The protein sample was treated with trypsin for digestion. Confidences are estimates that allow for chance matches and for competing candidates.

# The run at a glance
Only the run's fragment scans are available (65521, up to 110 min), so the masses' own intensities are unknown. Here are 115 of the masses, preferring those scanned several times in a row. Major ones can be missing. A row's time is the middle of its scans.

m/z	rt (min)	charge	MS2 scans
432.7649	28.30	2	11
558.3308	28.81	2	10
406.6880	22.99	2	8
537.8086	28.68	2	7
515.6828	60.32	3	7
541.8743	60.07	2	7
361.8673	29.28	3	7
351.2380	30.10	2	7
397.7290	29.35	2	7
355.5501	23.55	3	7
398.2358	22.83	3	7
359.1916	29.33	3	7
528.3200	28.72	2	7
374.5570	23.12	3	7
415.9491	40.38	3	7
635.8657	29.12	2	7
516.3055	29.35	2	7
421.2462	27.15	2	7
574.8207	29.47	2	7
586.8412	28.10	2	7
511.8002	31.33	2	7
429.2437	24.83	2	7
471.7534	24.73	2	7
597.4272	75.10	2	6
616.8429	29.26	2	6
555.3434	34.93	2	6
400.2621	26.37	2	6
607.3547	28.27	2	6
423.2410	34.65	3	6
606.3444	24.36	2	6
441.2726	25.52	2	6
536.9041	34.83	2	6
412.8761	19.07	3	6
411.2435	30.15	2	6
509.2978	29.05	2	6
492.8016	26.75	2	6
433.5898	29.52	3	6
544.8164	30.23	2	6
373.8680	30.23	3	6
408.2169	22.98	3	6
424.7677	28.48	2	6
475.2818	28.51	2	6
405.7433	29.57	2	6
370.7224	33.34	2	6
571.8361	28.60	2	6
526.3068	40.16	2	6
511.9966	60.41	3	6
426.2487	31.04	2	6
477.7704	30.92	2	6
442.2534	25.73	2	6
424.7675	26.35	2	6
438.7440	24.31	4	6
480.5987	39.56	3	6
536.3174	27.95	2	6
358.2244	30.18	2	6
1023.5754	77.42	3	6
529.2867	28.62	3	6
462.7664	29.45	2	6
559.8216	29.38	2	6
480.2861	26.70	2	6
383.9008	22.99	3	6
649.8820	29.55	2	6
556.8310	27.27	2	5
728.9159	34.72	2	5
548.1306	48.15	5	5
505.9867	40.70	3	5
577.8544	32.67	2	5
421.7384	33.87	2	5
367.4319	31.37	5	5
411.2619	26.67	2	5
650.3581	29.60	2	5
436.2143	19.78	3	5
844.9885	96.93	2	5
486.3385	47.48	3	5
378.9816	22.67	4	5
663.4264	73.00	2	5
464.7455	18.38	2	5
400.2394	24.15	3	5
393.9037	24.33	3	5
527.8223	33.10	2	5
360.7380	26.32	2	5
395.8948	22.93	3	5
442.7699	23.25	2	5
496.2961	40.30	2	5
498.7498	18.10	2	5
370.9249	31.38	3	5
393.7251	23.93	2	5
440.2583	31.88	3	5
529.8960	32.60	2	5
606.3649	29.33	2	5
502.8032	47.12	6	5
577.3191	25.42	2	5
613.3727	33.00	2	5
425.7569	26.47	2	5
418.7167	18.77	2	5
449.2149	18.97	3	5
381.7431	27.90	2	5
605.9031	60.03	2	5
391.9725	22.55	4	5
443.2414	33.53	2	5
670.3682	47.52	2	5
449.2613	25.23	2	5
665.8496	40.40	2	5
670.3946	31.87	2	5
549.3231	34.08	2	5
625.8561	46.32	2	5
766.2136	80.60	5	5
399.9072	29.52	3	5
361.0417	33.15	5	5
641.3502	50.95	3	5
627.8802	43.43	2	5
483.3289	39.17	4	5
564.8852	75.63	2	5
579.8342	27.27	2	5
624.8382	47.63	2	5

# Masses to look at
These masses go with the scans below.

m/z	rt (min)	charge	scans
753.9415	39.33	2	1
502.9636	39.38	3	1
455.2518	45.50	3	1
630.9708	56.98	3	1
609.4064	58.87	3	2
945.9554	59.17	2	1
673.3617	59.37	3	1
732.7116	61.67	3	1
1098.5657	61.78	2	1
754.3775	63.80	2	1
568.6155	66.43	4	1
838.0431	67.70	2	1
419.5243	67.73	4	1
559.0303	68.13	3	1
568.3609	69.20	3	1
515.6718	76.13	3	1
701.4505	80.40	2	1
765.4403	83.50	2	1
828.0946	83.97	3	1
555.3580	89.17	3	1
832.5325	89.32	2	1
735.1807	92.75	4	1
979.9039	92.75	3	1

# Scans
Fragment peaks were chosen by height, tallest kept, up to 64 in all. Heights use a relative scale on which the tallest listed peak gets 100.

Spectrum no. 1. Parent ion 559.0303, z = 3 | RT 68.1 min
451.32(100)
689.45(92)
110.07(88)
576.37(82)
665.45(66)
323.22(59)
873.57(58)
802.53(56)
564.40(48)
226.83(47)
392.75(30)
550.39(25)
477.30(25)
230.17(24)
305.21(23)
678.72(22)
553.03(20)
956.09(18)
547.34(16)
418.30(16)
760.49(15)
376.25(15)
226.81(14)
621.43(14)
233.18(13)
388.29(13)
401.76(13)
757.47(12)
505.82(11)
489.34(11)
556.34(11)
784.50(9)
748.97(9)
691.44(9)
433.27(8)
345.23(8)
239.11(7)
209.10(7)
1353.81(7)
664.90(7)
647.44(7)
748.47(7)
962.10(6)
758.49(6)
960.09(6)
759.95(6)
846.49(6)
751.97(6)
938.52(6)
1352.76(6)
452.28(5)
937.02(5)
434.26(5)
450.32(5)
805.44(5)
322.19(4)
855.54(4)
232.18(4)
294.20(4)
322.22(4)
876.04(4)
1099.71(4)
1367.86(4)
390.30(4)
Identified fragments:
y1	451.32
y2	564.40
y3	665.45
y4^2	401.76
y7	1099.71
b1	376.25
b2	477.30
b3	576.37
b4	689.45
b5	802.53
b6	873.57
b7^2	505.82
b8^2	556.34
y3-18	647.44
y4-18	784.50
y4-18^2	392.75
y5-18	855.54
b8-18^2	547.34
parent-18^3	553.03
int. AH	209.10
int. HT	239.11
int. LAH	322.19
immonium H	110.07
intact tag	305.21
Match: (tmtpro)-ATVILAHTIK(tmtpro) [confident, 99%]

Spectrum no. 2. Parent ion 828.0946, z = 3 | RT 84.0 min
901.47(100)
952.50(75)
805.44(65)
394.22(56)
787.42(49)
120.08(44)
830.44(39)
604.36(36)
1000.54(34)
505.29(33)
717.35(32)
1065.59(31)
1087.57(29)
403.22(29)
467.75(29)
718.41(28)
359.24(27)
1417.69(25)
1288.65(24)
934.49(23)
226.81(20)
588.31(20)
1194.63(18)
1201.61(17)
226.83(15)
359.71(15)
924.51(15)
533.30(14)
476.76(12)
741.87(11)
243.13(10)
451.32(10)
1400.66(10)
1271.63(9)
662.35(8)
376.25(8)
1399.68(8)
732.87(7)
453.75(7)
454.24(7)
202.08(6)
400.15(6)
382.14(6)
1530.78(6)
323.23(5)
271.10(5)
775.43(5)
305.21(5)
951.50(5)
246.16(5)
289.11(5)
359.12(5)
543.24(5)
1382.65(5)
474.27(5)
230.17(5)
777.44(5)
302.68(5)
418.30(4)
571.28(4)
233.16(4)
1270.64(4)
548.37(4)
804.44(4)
Identified fragments:
y2	246.16
y3	359.24
y4	474.27
y5	588.31
y6	717.35
y7	830.44
y8	901.47
y9	1000.54
y10	1087.57
y11	1201.61
y12	1288.65
y13	1417.69
y14	1530.78
b1	376.25
b2	505.29
b3	604.36
b4	718.41
b5	805.44
b6	952.50
b7	1065.59
b8	1194.63
y5-17	571.28
y12-18	1270.64
y12-17	1271.63
y13-18	1399.68
y13-17	1400.66
b5-18	787.42
b6-18	934.49
a5	777.44
a6	924.51
int. NS	202.08
int. IE	243.13
int. SNS-18	271.10
int. SNS	289.11
int. END	359.12
immonium F	120.08
intact tag	305.21
Match: (tmtpro)-AEVNSFIESNSVALENDIAR [confident, 99%]

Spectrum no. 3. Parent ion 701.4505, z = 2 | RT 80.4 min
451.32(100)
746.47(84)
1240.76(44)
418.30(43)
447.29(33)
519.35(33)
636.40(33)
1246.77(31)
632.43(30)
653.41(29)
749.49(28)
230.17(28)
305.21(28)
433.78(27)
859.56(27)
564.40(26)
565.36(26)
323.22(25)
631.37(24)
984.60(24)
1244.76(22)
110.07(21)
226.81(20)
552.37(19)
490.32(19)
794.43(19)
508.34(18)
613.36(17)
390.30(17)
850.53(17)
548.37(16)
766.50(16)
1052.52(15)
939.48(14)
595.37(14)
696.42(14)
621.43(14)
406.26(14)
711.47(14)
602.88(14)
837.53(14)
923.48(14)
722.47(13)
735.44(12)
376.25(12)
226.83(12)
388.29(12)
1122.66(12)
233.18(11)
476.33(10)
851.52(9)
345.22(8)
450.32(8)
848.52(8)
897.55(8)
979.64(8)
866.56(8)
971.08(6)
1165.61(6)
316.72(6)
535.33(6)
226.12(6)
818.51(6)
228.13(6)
Identified fragments:
y1	451.32
y2	552.37
y3	653.41
y4	766.50
y5	837.53
y6	984.60
b1	418.30
b2	565.36
b3	636.40
b4	749.49
b5	850.53
a1	390.30
intact tag	305.21
Match: (tmtpro)-LFALTTK(tmtpro) [confident, 99%]
Probable co-eluting peptide: (tmtpro)-K(tmtpro)EIPQWFIK(tmtpro), charge 3, m/z 701.10; its peaks: y2 564.40, y3 711.47, b2 866.56, y4 897.55, b3 979.64, y6 1122.66

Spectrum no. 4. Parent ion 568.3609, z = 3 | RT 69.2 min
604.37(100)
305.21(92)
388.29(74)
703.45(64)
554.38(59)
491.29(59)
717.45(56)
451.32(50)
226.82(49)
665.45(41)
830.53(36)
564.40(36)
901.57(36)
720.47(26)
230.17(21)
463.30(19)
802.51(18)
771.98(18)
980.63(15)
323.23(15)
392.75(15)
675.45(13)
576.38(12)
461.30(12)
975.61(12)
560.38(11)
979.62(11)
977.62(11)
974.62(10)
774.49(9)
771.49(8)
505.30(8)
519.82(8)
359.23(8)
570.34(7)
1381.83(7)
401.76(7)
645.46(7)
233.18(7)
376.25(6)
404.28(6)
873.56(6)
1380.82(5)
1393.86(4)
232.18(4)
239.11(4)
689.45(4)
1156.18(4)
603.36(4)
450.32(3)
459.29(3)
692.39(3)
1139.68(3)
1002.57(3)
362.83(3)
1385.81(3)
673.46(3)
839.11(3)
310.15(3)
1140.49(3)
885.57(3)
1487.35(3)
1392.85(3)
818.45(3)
Relative to scan 1, the neutral mass is about 27.99 Da heavier. Shared peaks include that scan's b1, y1, y2, y3 and y4^2. Moved by the same mass, divided by the ion's charge: scan 1's b2 to 505.30, b4 to 717.45, b5 to 830.53, b6 to 901.57, b7^2 to 519.82.
Identified fragments:
y1	451.32
y2	564.40
y3	665.45
y4	802.51
y4^2	401.76
y5	873.56
b1	376.25
b2	505.30
b4	717.45
b5	830.53
b6	901.57
b7^2	519.82
b8	1139.68
b8^2	570.34
y4-18^2	392.75
a4	689.45
int. AHT	310.15
intact tag	305.21
Match: (tmtpro)-AT(fo)VILAHTIK(tmtpro) [fairly confident, 90%]

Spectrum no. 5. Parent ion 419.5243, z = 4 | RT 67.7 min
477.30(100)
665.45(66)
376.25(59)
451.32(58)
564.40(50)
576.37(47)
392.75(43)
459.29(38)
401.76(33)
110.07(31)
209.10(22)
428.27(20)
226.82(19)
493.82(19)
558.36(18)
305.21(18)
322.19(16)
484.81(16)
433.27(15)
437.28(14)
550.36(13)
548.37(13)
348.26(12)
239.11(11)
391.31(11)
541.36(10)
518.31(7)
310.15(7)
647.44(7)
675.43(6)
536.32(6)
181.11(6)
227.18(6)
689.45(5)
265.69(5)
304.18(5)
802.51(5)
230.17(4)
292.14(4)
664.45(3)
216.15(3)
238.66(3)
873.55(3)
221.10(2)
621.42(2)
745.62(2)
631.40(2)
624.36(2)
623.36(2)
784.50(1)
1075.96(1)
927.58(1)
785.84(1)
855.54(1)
Same neutral mass as scan 1, in a different charge state and at about the same time. Recurring here: scan 1's b1, b2, b3, b4, y1, y2, y3 and y4^2.
Identified fragments:
y1	451.32
y2	564.40
y3	665.45
y4	802.51
y4^2	401.76
y5	873.55
y5^2	437.28
y6^2	493.82
y7^2	550.36
b1	376.25
b2	477.30
b3	576.37
b4	689.45
y3-18	647.44
y4-18	784.50
y4-18^2	392.75
y5-18	855.54
y5-18^2	428.27
y6-18^2	484.81
y7-18^2	541.36
b2-18	459.29
b3-18	558.36
a1	348.26
a3	548.37
int. AH-28	181.11
int. AH	209.10
int. HT-18	221.10
int. IL	227.18
int. HT	239.11
int. AHT-18	292.14
int. AHT	310.15
int. LAH	322.19
immonium H	110.07
intact tag	305.21
Match: (tmtpro)-ATVILAHTIK(tmtpro) [confident, 99%]

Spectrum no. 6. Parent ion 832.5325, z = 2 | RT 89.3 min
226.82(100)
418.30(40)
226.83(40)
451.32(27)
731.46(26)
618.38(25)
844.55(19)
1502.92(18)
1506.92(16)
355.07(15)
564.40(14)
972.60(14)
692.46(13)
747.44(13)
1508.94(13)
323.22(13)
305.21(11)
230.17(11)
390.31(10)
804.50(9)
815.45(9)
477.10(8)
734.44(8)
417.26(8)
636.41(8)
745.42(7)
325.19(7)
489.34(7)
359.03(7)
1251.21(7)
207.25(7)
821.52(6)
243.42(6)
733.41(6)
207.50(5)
Identified fragments:
y1	451.32
y2	564.40
y3	692.46
b1	418.30
b3	618.38
b4	731.46
b5	844.55
b6	972.60
a1	390.31
intact tag	305.21
Match: (tmtpro)-IEALIQQLK(tmtpro) [confident, 98%]

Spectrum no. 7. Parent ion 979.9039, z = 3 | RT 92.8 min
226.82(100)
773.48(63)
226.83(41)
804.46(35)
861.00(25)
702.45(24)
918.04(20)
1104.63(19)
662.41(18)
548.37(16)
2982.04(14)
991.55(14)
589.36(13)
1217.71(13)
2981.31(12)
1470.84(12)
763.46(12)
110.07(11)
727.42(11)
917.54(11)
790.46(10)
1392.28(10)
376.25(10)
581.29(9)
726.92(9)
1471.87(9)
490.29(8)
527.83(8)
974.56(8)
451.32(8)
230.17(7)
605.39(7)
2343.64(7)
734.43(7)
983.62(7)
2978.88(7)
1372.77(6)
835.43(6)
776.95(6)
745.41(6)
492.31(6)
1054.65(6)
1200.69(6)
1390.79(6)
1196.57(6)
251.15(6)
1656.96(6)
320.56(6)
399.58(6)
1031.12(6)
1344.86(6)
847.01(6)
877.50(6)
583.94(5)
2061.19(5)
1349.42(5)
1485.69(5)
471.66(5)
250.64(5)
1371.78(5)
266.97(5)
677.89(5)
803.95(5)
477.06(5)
Identified fragments:
y1	451.32
y2	548.37
y3	605.39
y4	662.41
y5	763.46
y6	877.50
y7	991.55
y8	1104.63
y9	1217.71
y11^2	734.43
b1	376.25
b2	490.29
b3	589.36
b4	702.45
b5	773.48
b7	983.62
b8	1054.65
b11	1371.78
b12	1470.84
b13^2	804.46
b14^2	861.00
b15^2	917.54
b17	2061.19
y9-17	1200.69
int. HI	251.15
immonium H	110.07
b15^2 isotope	918.04
b11 isotope	1372.77
Match: (tmtpro)-ANVLAPLASETVHILLNNTGGPK(tmtpro) [confident, 99%]

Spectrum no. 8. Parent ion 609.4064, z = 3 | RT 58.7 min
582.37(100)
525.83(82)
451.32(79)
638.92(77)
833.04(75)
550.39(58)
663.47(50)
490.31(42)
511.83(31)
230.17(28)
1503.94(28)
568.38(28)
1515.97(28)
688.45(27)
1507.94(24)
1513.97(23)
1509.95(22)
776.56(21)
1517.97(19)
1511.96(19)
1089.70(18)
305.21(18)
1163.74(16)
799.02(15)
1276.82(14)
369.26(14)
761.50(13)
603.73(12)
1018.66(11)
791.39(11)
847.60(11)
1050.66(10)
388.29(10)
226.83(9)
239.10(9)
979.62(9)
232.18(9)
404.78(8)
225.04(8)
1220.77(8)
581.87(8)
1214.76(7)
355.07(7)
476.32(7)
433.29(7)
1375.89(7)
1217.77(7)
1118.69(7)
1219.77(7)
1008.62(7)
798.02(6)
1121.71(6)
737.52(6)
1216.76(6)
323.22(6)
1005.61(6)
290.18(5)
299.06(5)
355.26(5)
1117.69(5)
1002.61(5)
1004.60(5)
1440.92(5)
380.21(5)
Identified fragments:
y1	451.32
y2	550.39
y3	663.47
y4	776.56
y5	847.60
y7	1018.66
y8	1089.70
b1	737.52
b1^2	369.26
b2^2	404.78
b3^2	433.29
b4	979.62
b4^2	490.31
b5	1050.66
b5^2	525.83
b6	1163.74
b6^2	582.37
b7	1276.82
b7^2	638.92
b8	1375.89
b8^2	688.45
parent-17^3	603.73
intact tag	305.21
Match: (tmtpro)-K(tmtpro)AGNALLVK(tmtpro) [confident, 99%]

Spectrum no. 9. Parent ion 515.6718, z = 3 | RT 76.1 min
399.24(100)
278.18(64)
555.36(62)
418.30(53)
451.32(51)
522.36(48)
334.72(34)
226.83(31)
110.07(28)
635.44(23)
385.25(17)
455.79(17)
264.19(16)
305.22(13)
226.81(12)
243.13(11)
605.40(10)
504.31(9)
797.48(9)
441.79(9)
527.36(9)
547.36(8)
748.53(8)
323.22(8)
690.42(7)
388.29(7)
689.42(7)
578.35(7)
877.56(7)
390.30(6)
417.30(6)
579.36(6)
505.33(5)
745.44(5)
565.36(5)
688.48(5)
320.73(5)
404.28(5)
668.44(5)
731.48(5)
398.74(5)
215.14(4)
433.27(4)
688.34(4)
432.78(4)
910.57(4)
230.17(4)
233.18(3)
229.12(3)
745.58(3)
Identified fragments:
y1	451.32
y2	522.36
y3	635.44
y4	748.53
y5	877.56
b1	418.30
b2	555.36
b2^2	278.18
b3	668.44
b3^2	334.72
b4	797.48
b4^2	399.24
b5	910.57
b5^2	455.79
y2-17	505.33
a1	390.30
a2	527.36
int. LE-28	215.14
int. LE	243.13
immonium H	110.07
intact tag	305.22
Match: (tmtpro)-LHLELLAK(tmtpro) [confident, 99%]

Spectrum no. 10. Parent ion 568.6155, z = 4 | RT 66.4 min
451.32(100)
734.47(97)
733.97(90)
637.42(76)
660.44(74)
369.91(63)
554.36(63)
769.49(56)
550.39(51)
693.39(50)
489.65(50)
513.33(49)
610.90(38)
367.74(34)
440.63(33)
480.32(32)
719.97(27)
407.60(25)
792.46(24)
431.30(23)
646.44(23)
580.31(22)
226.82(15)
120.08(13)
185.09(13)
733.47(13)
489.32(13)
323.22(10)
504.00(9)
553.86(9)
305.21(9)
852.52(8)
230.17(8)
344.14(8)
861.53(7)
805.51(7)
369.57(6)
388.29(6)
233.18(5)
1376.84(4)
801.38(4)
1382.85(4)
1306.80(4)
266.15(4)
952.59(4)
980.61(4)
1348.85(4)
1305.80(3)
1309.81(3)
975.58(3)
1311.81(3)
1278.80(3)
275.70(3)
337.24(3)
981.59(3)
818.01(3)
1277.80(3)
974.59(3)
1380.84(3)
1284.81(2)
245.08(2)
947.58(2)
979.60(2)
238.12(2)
Identified fragments:
y1	451.32
y2	550.39
y2^2	275.70
y3	637.42
y4	734.47
y4^2	367.74
y5	805.51
b4^2	554.36
b4^3	369.91
b5^2	610.90
b5^3	407.60
b6^2	660.44
b6^3	440.63
b7^2	733.97
b7^3	489.65
b8^2	769.49
b8^3	513.33
b9^2	818.01
b10^2	861.53
b10-18^2	852.52
int. PS	185.09
immonium F	120.08
intact tag	305.21
Match: (tmtpro)-RK(tmtpro)VDLVFAPSVK(tmtpro) [confident, 99%]

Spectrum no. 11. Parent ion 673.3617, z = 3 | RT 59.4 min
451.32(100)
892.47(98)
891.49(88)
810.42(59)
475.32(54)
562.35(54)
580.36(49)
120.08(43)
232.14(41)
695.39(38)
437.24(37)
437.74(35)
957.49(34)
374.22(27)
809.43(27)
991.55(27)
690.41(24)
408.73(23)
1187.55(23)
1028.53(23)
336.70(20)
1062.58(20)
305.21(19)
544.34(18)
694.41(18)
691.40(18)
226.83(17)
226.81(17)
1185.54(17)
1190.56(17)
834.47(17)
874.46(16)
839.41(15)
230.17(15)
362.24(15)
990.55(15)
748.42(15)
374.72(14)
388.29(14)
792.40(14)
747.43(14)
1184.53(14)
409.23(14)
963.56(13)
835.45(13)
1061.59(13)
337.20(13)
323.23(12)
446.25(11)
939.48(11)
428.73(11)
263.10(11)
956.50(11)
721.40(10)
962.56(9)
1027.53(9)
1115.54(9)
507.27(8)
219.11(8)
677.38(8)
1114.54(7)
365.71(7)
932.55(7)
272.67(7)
Identified fragments:
y1	451.32
y2	580.36
y3	695.39
y4	810.42
y5	957.49
y6	1028.53
b1	362.24
b2	475.32
b3	562.35
b4	690.41
b5	747.43
b6	834.47
b7	891.49
b8	990.55
b9	1061.59
y3-18	677.38
y4-18	792.40
y5-18	939.48
b3-18	544.34
b7-17	874.46
a8	962.56
int. AF	219.11
int. FD	263.10
immonium F	120.08
intact tag	305.21
Match: (tmtpro)-GLSQGSGVAFDN(deam)EK(tmtpro) [fairly confident, 95%]

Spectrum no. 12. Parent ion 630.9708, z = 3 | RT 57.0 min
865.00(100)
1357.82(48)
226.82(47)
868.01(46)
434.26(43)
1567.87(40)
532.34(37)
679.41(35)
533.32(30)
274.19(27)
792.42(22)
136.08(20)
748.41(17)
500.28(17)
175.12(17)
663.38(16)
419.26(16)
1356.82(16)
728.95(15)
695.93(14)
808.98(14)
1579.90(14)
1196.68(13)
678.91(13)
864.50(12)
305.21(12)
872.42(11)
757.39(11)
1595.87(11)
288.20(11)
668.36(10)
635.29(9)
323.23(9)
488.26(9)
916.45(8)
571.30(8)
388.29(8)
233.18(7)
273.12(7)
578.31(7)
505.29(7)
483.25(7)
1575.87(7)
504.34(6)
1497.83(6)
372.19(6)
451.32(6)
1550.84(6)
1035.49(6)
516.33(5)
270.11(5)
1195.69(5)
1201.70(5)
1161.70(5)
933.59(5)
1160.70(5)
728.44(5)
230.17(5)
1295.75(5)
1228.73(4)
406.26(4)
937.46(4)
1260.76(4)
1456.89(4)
Identified fragments:
y1	175.12
y4	488.26
y5	635.29
b1	419.26
b2	532.34
b3	663.38
b4	792.42
y5-64	571.30
y7-64	757.39
y8-64	872.42
y9-64	1035.49
a2	504.34
immonium Y	136.08
intact tag	305.21
Match: (tmtpro)-NLMEYDSVM(ox)NAQR [fairly confident, 95%] / (tmtpro)-NLMEYDSVMNSQR [doubtful, 5%]

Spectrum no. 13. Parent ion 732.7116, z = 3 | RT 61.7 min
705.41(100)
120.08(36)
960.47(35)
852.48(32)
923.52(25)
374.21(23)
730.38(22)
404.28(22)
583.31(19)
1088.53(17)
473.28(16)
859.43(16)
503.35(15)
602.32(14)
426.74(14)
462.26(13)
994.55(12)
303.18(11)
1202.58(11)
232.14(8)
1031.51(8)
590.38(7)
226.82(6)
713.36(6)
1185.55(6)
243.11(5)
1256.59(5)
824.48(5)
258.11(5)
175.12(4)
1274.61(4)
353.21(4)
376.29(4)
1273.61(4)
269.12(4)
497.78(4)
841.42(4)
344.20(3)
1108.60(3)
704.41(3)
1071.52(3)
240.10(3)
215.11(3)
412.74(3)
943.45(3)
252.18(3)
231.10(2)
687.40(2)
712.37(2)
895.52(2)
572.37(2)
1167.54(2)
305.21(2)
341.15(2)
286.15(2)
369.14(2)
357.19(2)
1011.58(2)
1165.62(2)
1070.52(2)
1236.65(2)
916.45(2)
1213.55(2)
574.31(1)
Identified fragments:
y1	175.12
y2	232.14
y3	303.18
y4	374.21
y5	473.28
y6	602.32
y7	730.38
y8	859.43
y9	960.47
y10	1031.51
y11	1088.53
y12	1202.58
y13	1273.61
b1	404.28
b2	503.35
b3	590.38
b4	705.41
b5	852.48
b6	923.52
b7	994.55
b8	1108.60
b9	1165.62
b10	1236.65
y2-17	215.11
y3-17	286.15
y4-17	357.19
y7-18	712.37
y7-17	713.36
y8-18	841.42
y9-17	943.45
y11-18	1070.52
y12-17	1185.55
y13-17	1256.59
b3-18	572.37
b4-18	687.40
a1	376.29
a5	824.48
a6	895.52
int. TE	231.10
int. EQ-18	240.10
int. ANG	243.11
int. EQ	258.11
immonium F	120.08
intact tag	305.21
y13 isotope	1274.61
Match: (tmtpro)-VVSDFAANGATEQEVAAGR [confident, 99%]

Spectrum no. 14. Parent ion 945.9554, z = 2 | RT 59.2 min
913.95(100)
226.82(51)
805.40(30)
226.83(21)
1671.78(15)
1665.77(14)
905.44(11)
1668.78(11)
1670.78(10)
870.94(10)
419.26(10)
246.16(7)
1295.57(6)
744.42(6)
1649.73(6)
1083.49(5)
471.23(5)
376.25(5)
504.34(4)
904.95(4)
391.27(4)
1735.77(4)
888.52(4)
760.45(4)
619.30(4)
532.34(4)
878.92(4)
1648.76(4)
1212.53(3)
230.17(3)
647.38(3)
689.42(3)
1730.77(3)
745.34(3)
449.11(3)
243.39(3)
Identified fragments:
y5	619.30
y7	805.40
y9	1083.49
y10	1212.53
b1	419.26
b2	532.34
y4-17	471.23
y11-64	1295.57
b4-64	744.42
a1	391.27
a2	504.34
parent-64^2	913.95
Match: (tmtpro)-NLM(ox)EYDSVMNAQR [confident, 99%]

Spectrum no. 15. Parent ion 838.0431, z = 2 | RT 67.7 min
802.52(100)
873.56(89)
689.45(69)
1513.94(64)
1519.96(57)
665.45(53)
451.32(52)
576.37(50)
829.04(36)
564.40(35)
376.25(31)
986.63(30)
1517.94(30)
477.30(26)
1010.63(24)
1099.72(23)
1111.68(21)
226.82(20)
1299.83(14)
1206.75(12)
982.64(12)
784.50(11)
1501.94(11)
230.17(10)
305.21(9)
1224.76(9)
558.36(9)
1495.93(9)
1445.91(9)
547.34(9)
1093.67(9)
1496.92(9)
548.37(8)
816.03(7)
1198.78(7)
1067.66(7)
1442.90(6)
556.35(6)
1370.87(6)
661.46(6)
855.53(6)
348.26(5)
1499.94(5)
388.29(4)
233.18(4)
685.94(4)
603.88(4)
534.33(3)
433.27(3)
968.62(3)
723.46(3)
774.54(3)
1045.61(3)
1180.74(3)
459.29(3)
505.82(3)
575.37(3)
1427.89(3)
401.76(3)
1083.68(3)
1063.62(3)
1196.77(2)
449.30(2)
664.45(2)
Same neutral mass as scan 1, in a different charge state and at about the same time. The peaks in common include scan 1's b3, b4, b7^2, b8^2, y1, y2, y3 and y7.
Identified fragments:
y1	451.32
y2	564.40
y3	665.45
y6	986.63
y7	1099.72
y8	1198.78
y9	1299.83
b1	376.25
b2	477.30
b3	576.37
b4	689.45
b7	1010.63
b7^2	505.82
b8	1111.68
b8^2	556.35
b9	1224.76
y4-18	784.50
y5-18	855.53
y6-18	968.62
b2-18	459.29
b3-18	558.36
b8-18	1093.67
b8-18^2	547.34
b9-18	1206.75
b9-18^2	603.88
a1	348.26
a2	449.30
a3	548.37
a4	661.46
a7	982.64
a8	1083.68
a9	1196.77
parent-18^2	829.04
intact tag	305.21
Match: (tmtpro)-ATVILAHTIK(tmtpro) [confident, 99%]

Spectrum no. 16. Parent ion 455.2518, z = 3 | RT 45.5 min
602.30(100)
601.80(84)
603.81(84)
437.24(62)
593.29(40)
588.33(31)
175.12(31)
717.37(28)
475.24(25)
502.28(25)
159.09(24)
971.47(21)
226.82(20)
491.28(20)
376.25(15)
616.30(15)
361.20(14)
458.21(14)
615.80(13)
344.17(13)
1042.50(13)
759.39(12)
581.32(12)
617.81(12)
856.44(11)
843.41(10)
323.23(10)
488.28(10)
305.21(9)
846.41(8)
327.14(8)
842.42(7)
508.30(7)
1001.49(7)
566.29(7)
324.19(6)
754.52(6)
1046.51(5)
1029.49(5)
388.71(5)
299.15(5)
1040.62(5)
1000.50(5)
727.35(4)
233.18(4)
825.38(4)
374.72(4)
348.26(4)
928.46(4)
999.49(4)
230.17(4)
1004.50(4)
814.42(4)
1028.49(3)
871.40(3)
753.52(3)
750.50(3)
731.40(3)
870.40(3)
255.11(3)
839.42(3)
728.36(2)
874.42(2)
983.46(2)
Identified fragments:
y1	175.12
y2	361.20
y3	475.24
y4	588.33
y5	717.37
y6^2	437.24
b1	376.25
b2	491.28
b3^2	324.19
b4^2	388.71
b6^2	502.28
y2-17	344.17
y3-17	458.21
y6-17	856.44
y7-17	971.47
b4-17	759.39
a1	348.26
immonium W	159.09
intact tag	305.21
Match: (tmtpro)-ADRELNWR [confident, 99%]

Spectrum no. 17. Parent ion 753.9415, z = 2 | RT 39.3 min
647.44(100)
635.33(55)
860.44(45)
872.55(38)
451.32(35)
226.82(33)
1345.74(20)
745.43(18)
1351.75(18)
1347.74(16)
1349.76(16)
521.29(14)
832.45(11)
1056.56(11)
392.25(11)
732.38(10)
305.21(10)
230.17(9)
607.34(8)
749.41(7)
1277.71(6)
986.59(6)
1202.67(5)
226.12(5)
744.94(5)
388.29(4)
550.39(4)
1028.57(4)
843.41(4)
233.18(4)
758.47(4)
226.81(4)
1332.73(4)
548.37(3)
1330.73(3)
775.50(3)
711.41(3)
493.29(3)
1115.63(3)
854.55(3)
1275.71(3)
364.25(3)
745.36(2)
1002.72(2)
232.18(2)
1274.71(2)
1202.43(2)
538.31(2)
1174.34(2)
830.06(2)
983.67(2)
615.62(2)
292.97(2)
Identified fragments:
y1	451.32
y2	550.39
y3	647.44
y4	775.50
y5	872.55
y6	986.59
y7	1115.63
b1	392.25
b2	521.29
b3	635.33
b4	732.38
b5	860.44
b7	1056.56
y4-17	758.47
b5-17	843.41
a1	364.25
a2	493.29
a3	607.34
a5	832.45
a7	1028.57
parent-18^2	744.94
parent-17^2	745.43
int. PQ	226.12
intact tag	305.21
Match: (tmtpro)-SENPQPVK(tmtpro) [confident, 99%]

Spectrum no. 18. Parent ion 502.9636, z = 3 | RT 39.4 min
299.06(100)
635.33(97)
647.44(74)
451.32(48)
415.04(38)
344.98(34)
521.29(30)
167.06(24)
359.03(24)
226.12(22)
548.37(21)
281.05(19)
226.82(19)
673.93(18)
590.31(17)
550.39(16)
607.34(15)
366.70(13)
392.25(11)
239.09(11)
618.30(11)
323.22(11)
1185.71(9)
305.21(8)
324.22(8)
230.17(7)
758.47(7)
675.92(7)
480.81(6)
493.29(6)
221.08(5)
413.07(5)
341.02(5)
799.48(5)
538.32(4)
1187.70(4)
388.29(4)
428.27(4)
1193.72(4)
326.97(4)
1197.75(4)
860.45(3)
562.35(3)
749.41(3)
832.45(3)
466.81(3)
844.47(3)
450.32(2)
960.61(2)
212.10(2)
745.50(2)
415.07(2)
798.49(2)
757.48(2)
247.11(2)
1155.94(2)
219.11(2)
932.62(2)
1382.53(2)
The same neutral mass as scan 17, in a different charge state and at about the same time. Recurring here: that scan's b1, b2, b3, b5, y1, y2 and y3.
Identified fragments:
y1	451.32
y2	550.39
y3	647.44
y3^2	324.22
b1	392.25
b2	521.29
b3	635.33
b5	860.45
y4-18	757.48
y4-17	758.47
y5-17^2	428.27
b3-17	618.30
a2	493.29
a3	607.34
a5	832.45
int. NP	212.10
int. PQ	226.12
intact tag	305.21
Match: (tmtpro)-SENPQPVK(tmtpro) [confident, 99%]

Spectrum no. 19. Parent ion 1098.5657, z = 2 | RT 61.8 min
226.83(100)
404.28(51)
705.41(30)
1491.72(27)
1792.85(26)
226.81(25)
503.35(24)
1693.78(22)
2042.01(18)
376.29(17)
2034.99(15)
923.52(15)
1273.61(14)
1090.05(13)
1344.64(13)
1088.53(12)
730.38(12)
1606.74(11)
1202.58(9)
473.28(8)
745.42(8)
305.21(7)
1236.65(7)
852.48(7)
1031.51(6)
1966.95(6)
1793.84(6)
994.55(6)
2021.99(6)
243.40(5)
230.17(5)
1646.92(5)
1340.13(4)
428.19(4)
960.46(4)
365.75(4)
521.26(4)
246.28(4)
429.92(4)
The same neutral mass as scan 13, in a different charge state and at about the same time. Shared peaks include scan 13's b7, b10, y5, y7, y10, y11, y12 and y13.
Identified fragments:
y5	473.28
y7	730.38
y10	1031.51
y11	1088.53
y12	1202.58
y13	1273.61
y14	1344.64
y15	1491.72
y16	1606.74
y17	1693.78
y18	1792.85
b1	404.28
b2	503.35
b4	705.41
b5	852.48
b6	923.52
b7	994.55
b10	1236.65
b18	2021.99
a1	376.29
parent-17^2	1090.05
intact tag	305.21
Match: (tmtpro)-VVSDFAANGATEQEVAAGR [confident, 99%]

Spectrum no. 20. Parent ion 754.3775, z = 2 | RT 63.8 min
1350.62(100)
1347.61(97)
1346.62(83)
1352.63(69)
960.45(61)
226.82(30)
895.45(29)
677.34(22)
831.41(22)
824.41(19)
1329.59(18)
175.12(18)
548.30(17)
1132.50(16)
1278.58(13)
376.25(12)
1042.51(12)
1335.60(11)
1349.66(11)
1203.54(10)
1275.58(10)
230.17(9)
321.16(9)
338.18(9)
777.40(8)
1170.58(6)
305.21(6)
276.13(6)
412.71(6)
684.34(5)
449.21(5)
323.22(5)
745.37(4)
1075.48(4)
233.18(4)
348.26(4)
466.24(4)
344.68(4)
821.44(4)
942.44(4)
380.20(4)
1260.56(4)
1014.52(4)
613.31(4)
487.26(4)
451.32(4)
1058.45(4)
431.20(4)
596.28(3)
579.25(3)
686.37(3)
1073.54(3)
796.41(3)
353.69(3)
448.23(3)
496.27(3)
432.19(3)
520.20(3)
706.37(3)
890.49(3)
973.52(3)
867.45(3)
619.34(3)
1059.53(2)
Identified fragments:
y1	175.12
y2	338.18
y3	466.24
y4	613.31
y5	684.34
y6	831.41
y7	960.45
y8	1075.48
y9	1132.50
b1	376.25
b3	548.30
b4	677.34
b5	824.41
b6	895.45
b7	1042.51
b8	1170.58
y2-17	321.16
y3-18	448.23
y3-17	449.21
y4-17	596.28
y7-18	942.44
y8-17	1058.45
a1	348.26
a5	796.41
a6	867.45
a7	1014.52
parent-18^2	745.37
intact tag	305.21
Match: (tmtpro)-AGDEFAFQYR [confident, 99%]

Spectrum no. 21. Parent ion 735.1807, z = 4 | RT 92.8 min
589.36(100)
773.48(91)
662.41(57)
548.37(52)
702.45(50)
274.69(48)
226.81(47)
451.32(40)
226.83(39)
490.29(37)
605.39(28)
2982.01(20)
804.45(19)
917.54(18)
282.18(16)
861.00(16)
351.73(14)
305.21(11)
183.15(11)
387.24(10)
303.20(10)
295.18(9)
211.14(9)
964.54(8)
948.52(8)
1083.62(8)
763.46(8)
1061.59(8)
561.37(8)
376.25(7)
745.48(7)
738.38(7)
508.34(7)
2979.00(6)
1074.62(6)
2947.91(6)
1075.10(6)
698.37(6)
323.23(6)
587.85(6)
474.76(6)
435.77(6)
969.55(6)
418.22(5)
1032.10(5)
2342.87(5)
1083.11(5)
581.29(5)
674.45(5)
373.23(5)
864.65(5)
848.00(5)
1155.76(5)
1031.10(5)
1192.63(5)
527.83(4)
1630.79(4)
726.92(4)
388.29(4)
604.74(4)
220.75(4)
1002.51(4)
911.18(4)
Same neutral mass as scan 7, at another charge and at about the same time. Shared peaks include that scan's b13^2, b14^2, b15^2, y1, y2, y3, y4 and y5.
Identified fragments:
y1	451.32
y2	548.37
y2^2	274.69
y3	605.39
y3^2	303.20
y4	662.41
y5	763.46
y18^2	1083.11
b1	376.25
b2	490.29
b3	589.36
b4	702.45
b5	773.48
b13^2	804.45
b14^2	861.00
b15^2	917.54
b17^2	1031.10
y5-18^2	373.23
a3	561.37
a4	674.45
a5	745.48
int. PL-28	183.15
int. PL	211.14
int. LAP	282.18
intact tag	305.21
y18^2 isotope	1083.62
Match: (tmtpro)-ANVLAPLASETVHILLNNTGGPK(tmtpro) [confident, 99%]

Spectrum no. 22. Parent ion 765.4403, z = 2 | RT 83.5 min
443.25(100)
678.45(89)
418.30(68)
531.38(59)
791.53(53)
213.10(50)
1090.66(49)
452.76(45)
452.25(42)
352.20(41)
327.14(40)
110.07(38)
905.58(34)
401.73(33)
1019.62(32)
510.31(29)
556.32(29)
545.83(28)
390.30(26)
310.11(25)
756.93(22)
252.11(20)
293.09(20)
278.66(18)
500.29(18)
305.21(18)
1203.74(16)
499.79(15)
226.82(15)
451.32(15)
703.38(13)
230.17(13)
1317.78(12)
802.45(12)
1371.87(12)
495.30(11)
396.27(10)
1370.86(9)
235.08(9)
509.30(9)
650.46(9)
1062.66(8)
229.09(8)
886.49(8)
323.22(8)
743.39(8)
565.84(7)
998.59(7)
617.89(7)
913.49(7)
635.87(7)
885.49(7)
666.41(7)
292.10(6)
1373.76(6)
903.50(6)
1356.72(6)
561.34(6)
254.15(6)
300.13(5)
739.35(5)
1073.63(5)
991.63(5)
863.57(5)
Identified fragments:
y2	213.10
y3	327.14
y7	739.35
b1	418.30
b2	531.38
b3	678.45
b4	791.53
b5	905.58
b6	1019.62
b7	1090.66
b8	1203.74
b9	1317.78
y3-17	310.11
b7-17	1073.63
a1	390.30
a3	650.46
a6	991.63
a7	1062.66
parent-17^2	756.93
int. NN	229.09
int. NH	252.11
int. NNA	300.13
immonium H	110.07
intact tag	305.21
Match: (tmtpro)-ILFLNNAINHG [confident, 99%]

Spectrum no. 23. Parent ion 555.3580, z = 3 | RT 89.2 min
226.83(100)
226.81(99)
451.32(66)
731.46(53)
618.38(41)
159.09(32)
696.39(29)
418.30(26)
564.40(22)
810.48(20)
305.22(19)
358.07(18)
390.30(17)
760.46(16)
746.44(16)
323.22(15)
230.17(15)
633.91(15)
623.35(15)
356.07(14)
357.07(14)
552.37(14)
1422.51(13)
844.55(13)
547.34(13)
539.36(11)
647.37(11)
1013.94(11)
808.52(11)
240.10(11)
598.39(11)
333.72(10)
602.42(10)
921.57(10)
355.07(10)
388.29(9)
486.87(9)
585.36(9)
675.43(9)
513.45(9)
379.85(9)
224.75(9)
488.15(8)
The same neutral mass as scan 6, in a different charge state and at about the same time. The peaks in common include scan 6's b1, b3, b4, b5, y1 and y2.
Identified fragments:
y1	451.32
y2	564.40
b1	418.30
b2	547.34
b3	618.38
b4	731.46
b5	844.55
y3-17	675.43
a1	390.30
intact tag	305.22
Match: (tmtpro)-IEALIQQLK(tmtpro) [confident, 99%]

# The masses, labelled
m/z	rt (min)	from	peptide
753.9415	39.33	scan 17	(tmtpro)-SENPQPVK(tmtpro)
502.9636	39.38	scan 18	(tmtpro)-SENPQPVK(tmtpro)
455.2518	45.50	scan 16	(tmtpro)-ADRELNWR
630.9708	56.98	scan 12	(tmtpro)-NLMEYDSVM(ox)NAQR
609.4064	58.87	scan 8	(tmtpro)-K(tmtpro)AGNALLVK(tmtpro)
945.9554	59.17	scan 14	(tmtpro)-NLM(ox)EYDSVMNAQR
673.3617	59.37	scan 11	(tmtpro)-GLSQGSGVAFDN(deam)EK(tmtpro)
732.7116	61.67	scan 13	(tmtpro)-VVSDFAANGATEQEVAAGR
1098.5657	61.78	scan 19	(tmtpro)-VVSDFAANGATEQEVAAGR
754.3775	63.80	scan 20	(tmtpro)-AGDEFAFQYR
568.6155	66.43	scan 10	(tmtpro)-RK(tmtpro)VDLVFAPSVK(tmtpro)
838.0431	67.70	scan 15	(tmtpro)-ATVILAHTIK(tmtpro)
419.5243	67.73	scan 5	(tmtpro)-ATVILAHTIK(tmtpro)
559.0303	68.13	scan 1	(tmtpro)-ATVILAHTIK(tmtpro)
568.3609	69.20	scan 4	(tmtpro)-AT(fo)VILAHTIK(tmtpro)
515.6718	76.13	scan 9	(tmtpro)-LHLELLAK(tmtpro)
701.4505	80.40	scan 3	(tmtpro)-LFALTTK(tmtpro)
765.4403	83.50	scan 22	(tmtpro)-ILFLNNAINHG
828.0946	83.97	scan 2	(tmtpro)-AEVNSFIESNSVALENDIAR
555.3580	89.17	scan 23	(tmtpro)-IEALIQQLK(tmtpro)
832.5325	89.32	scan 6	(tmtpro)-IEALIQQLK(tmtpro)
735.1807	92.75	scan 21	(tmtpro)-ANVLAPLASETVHILLNNTGGPK(tmtpro)
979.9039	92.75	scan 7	(tmtpro)-ANVLAPLASETVHILLNNTGGPK(tmtpro)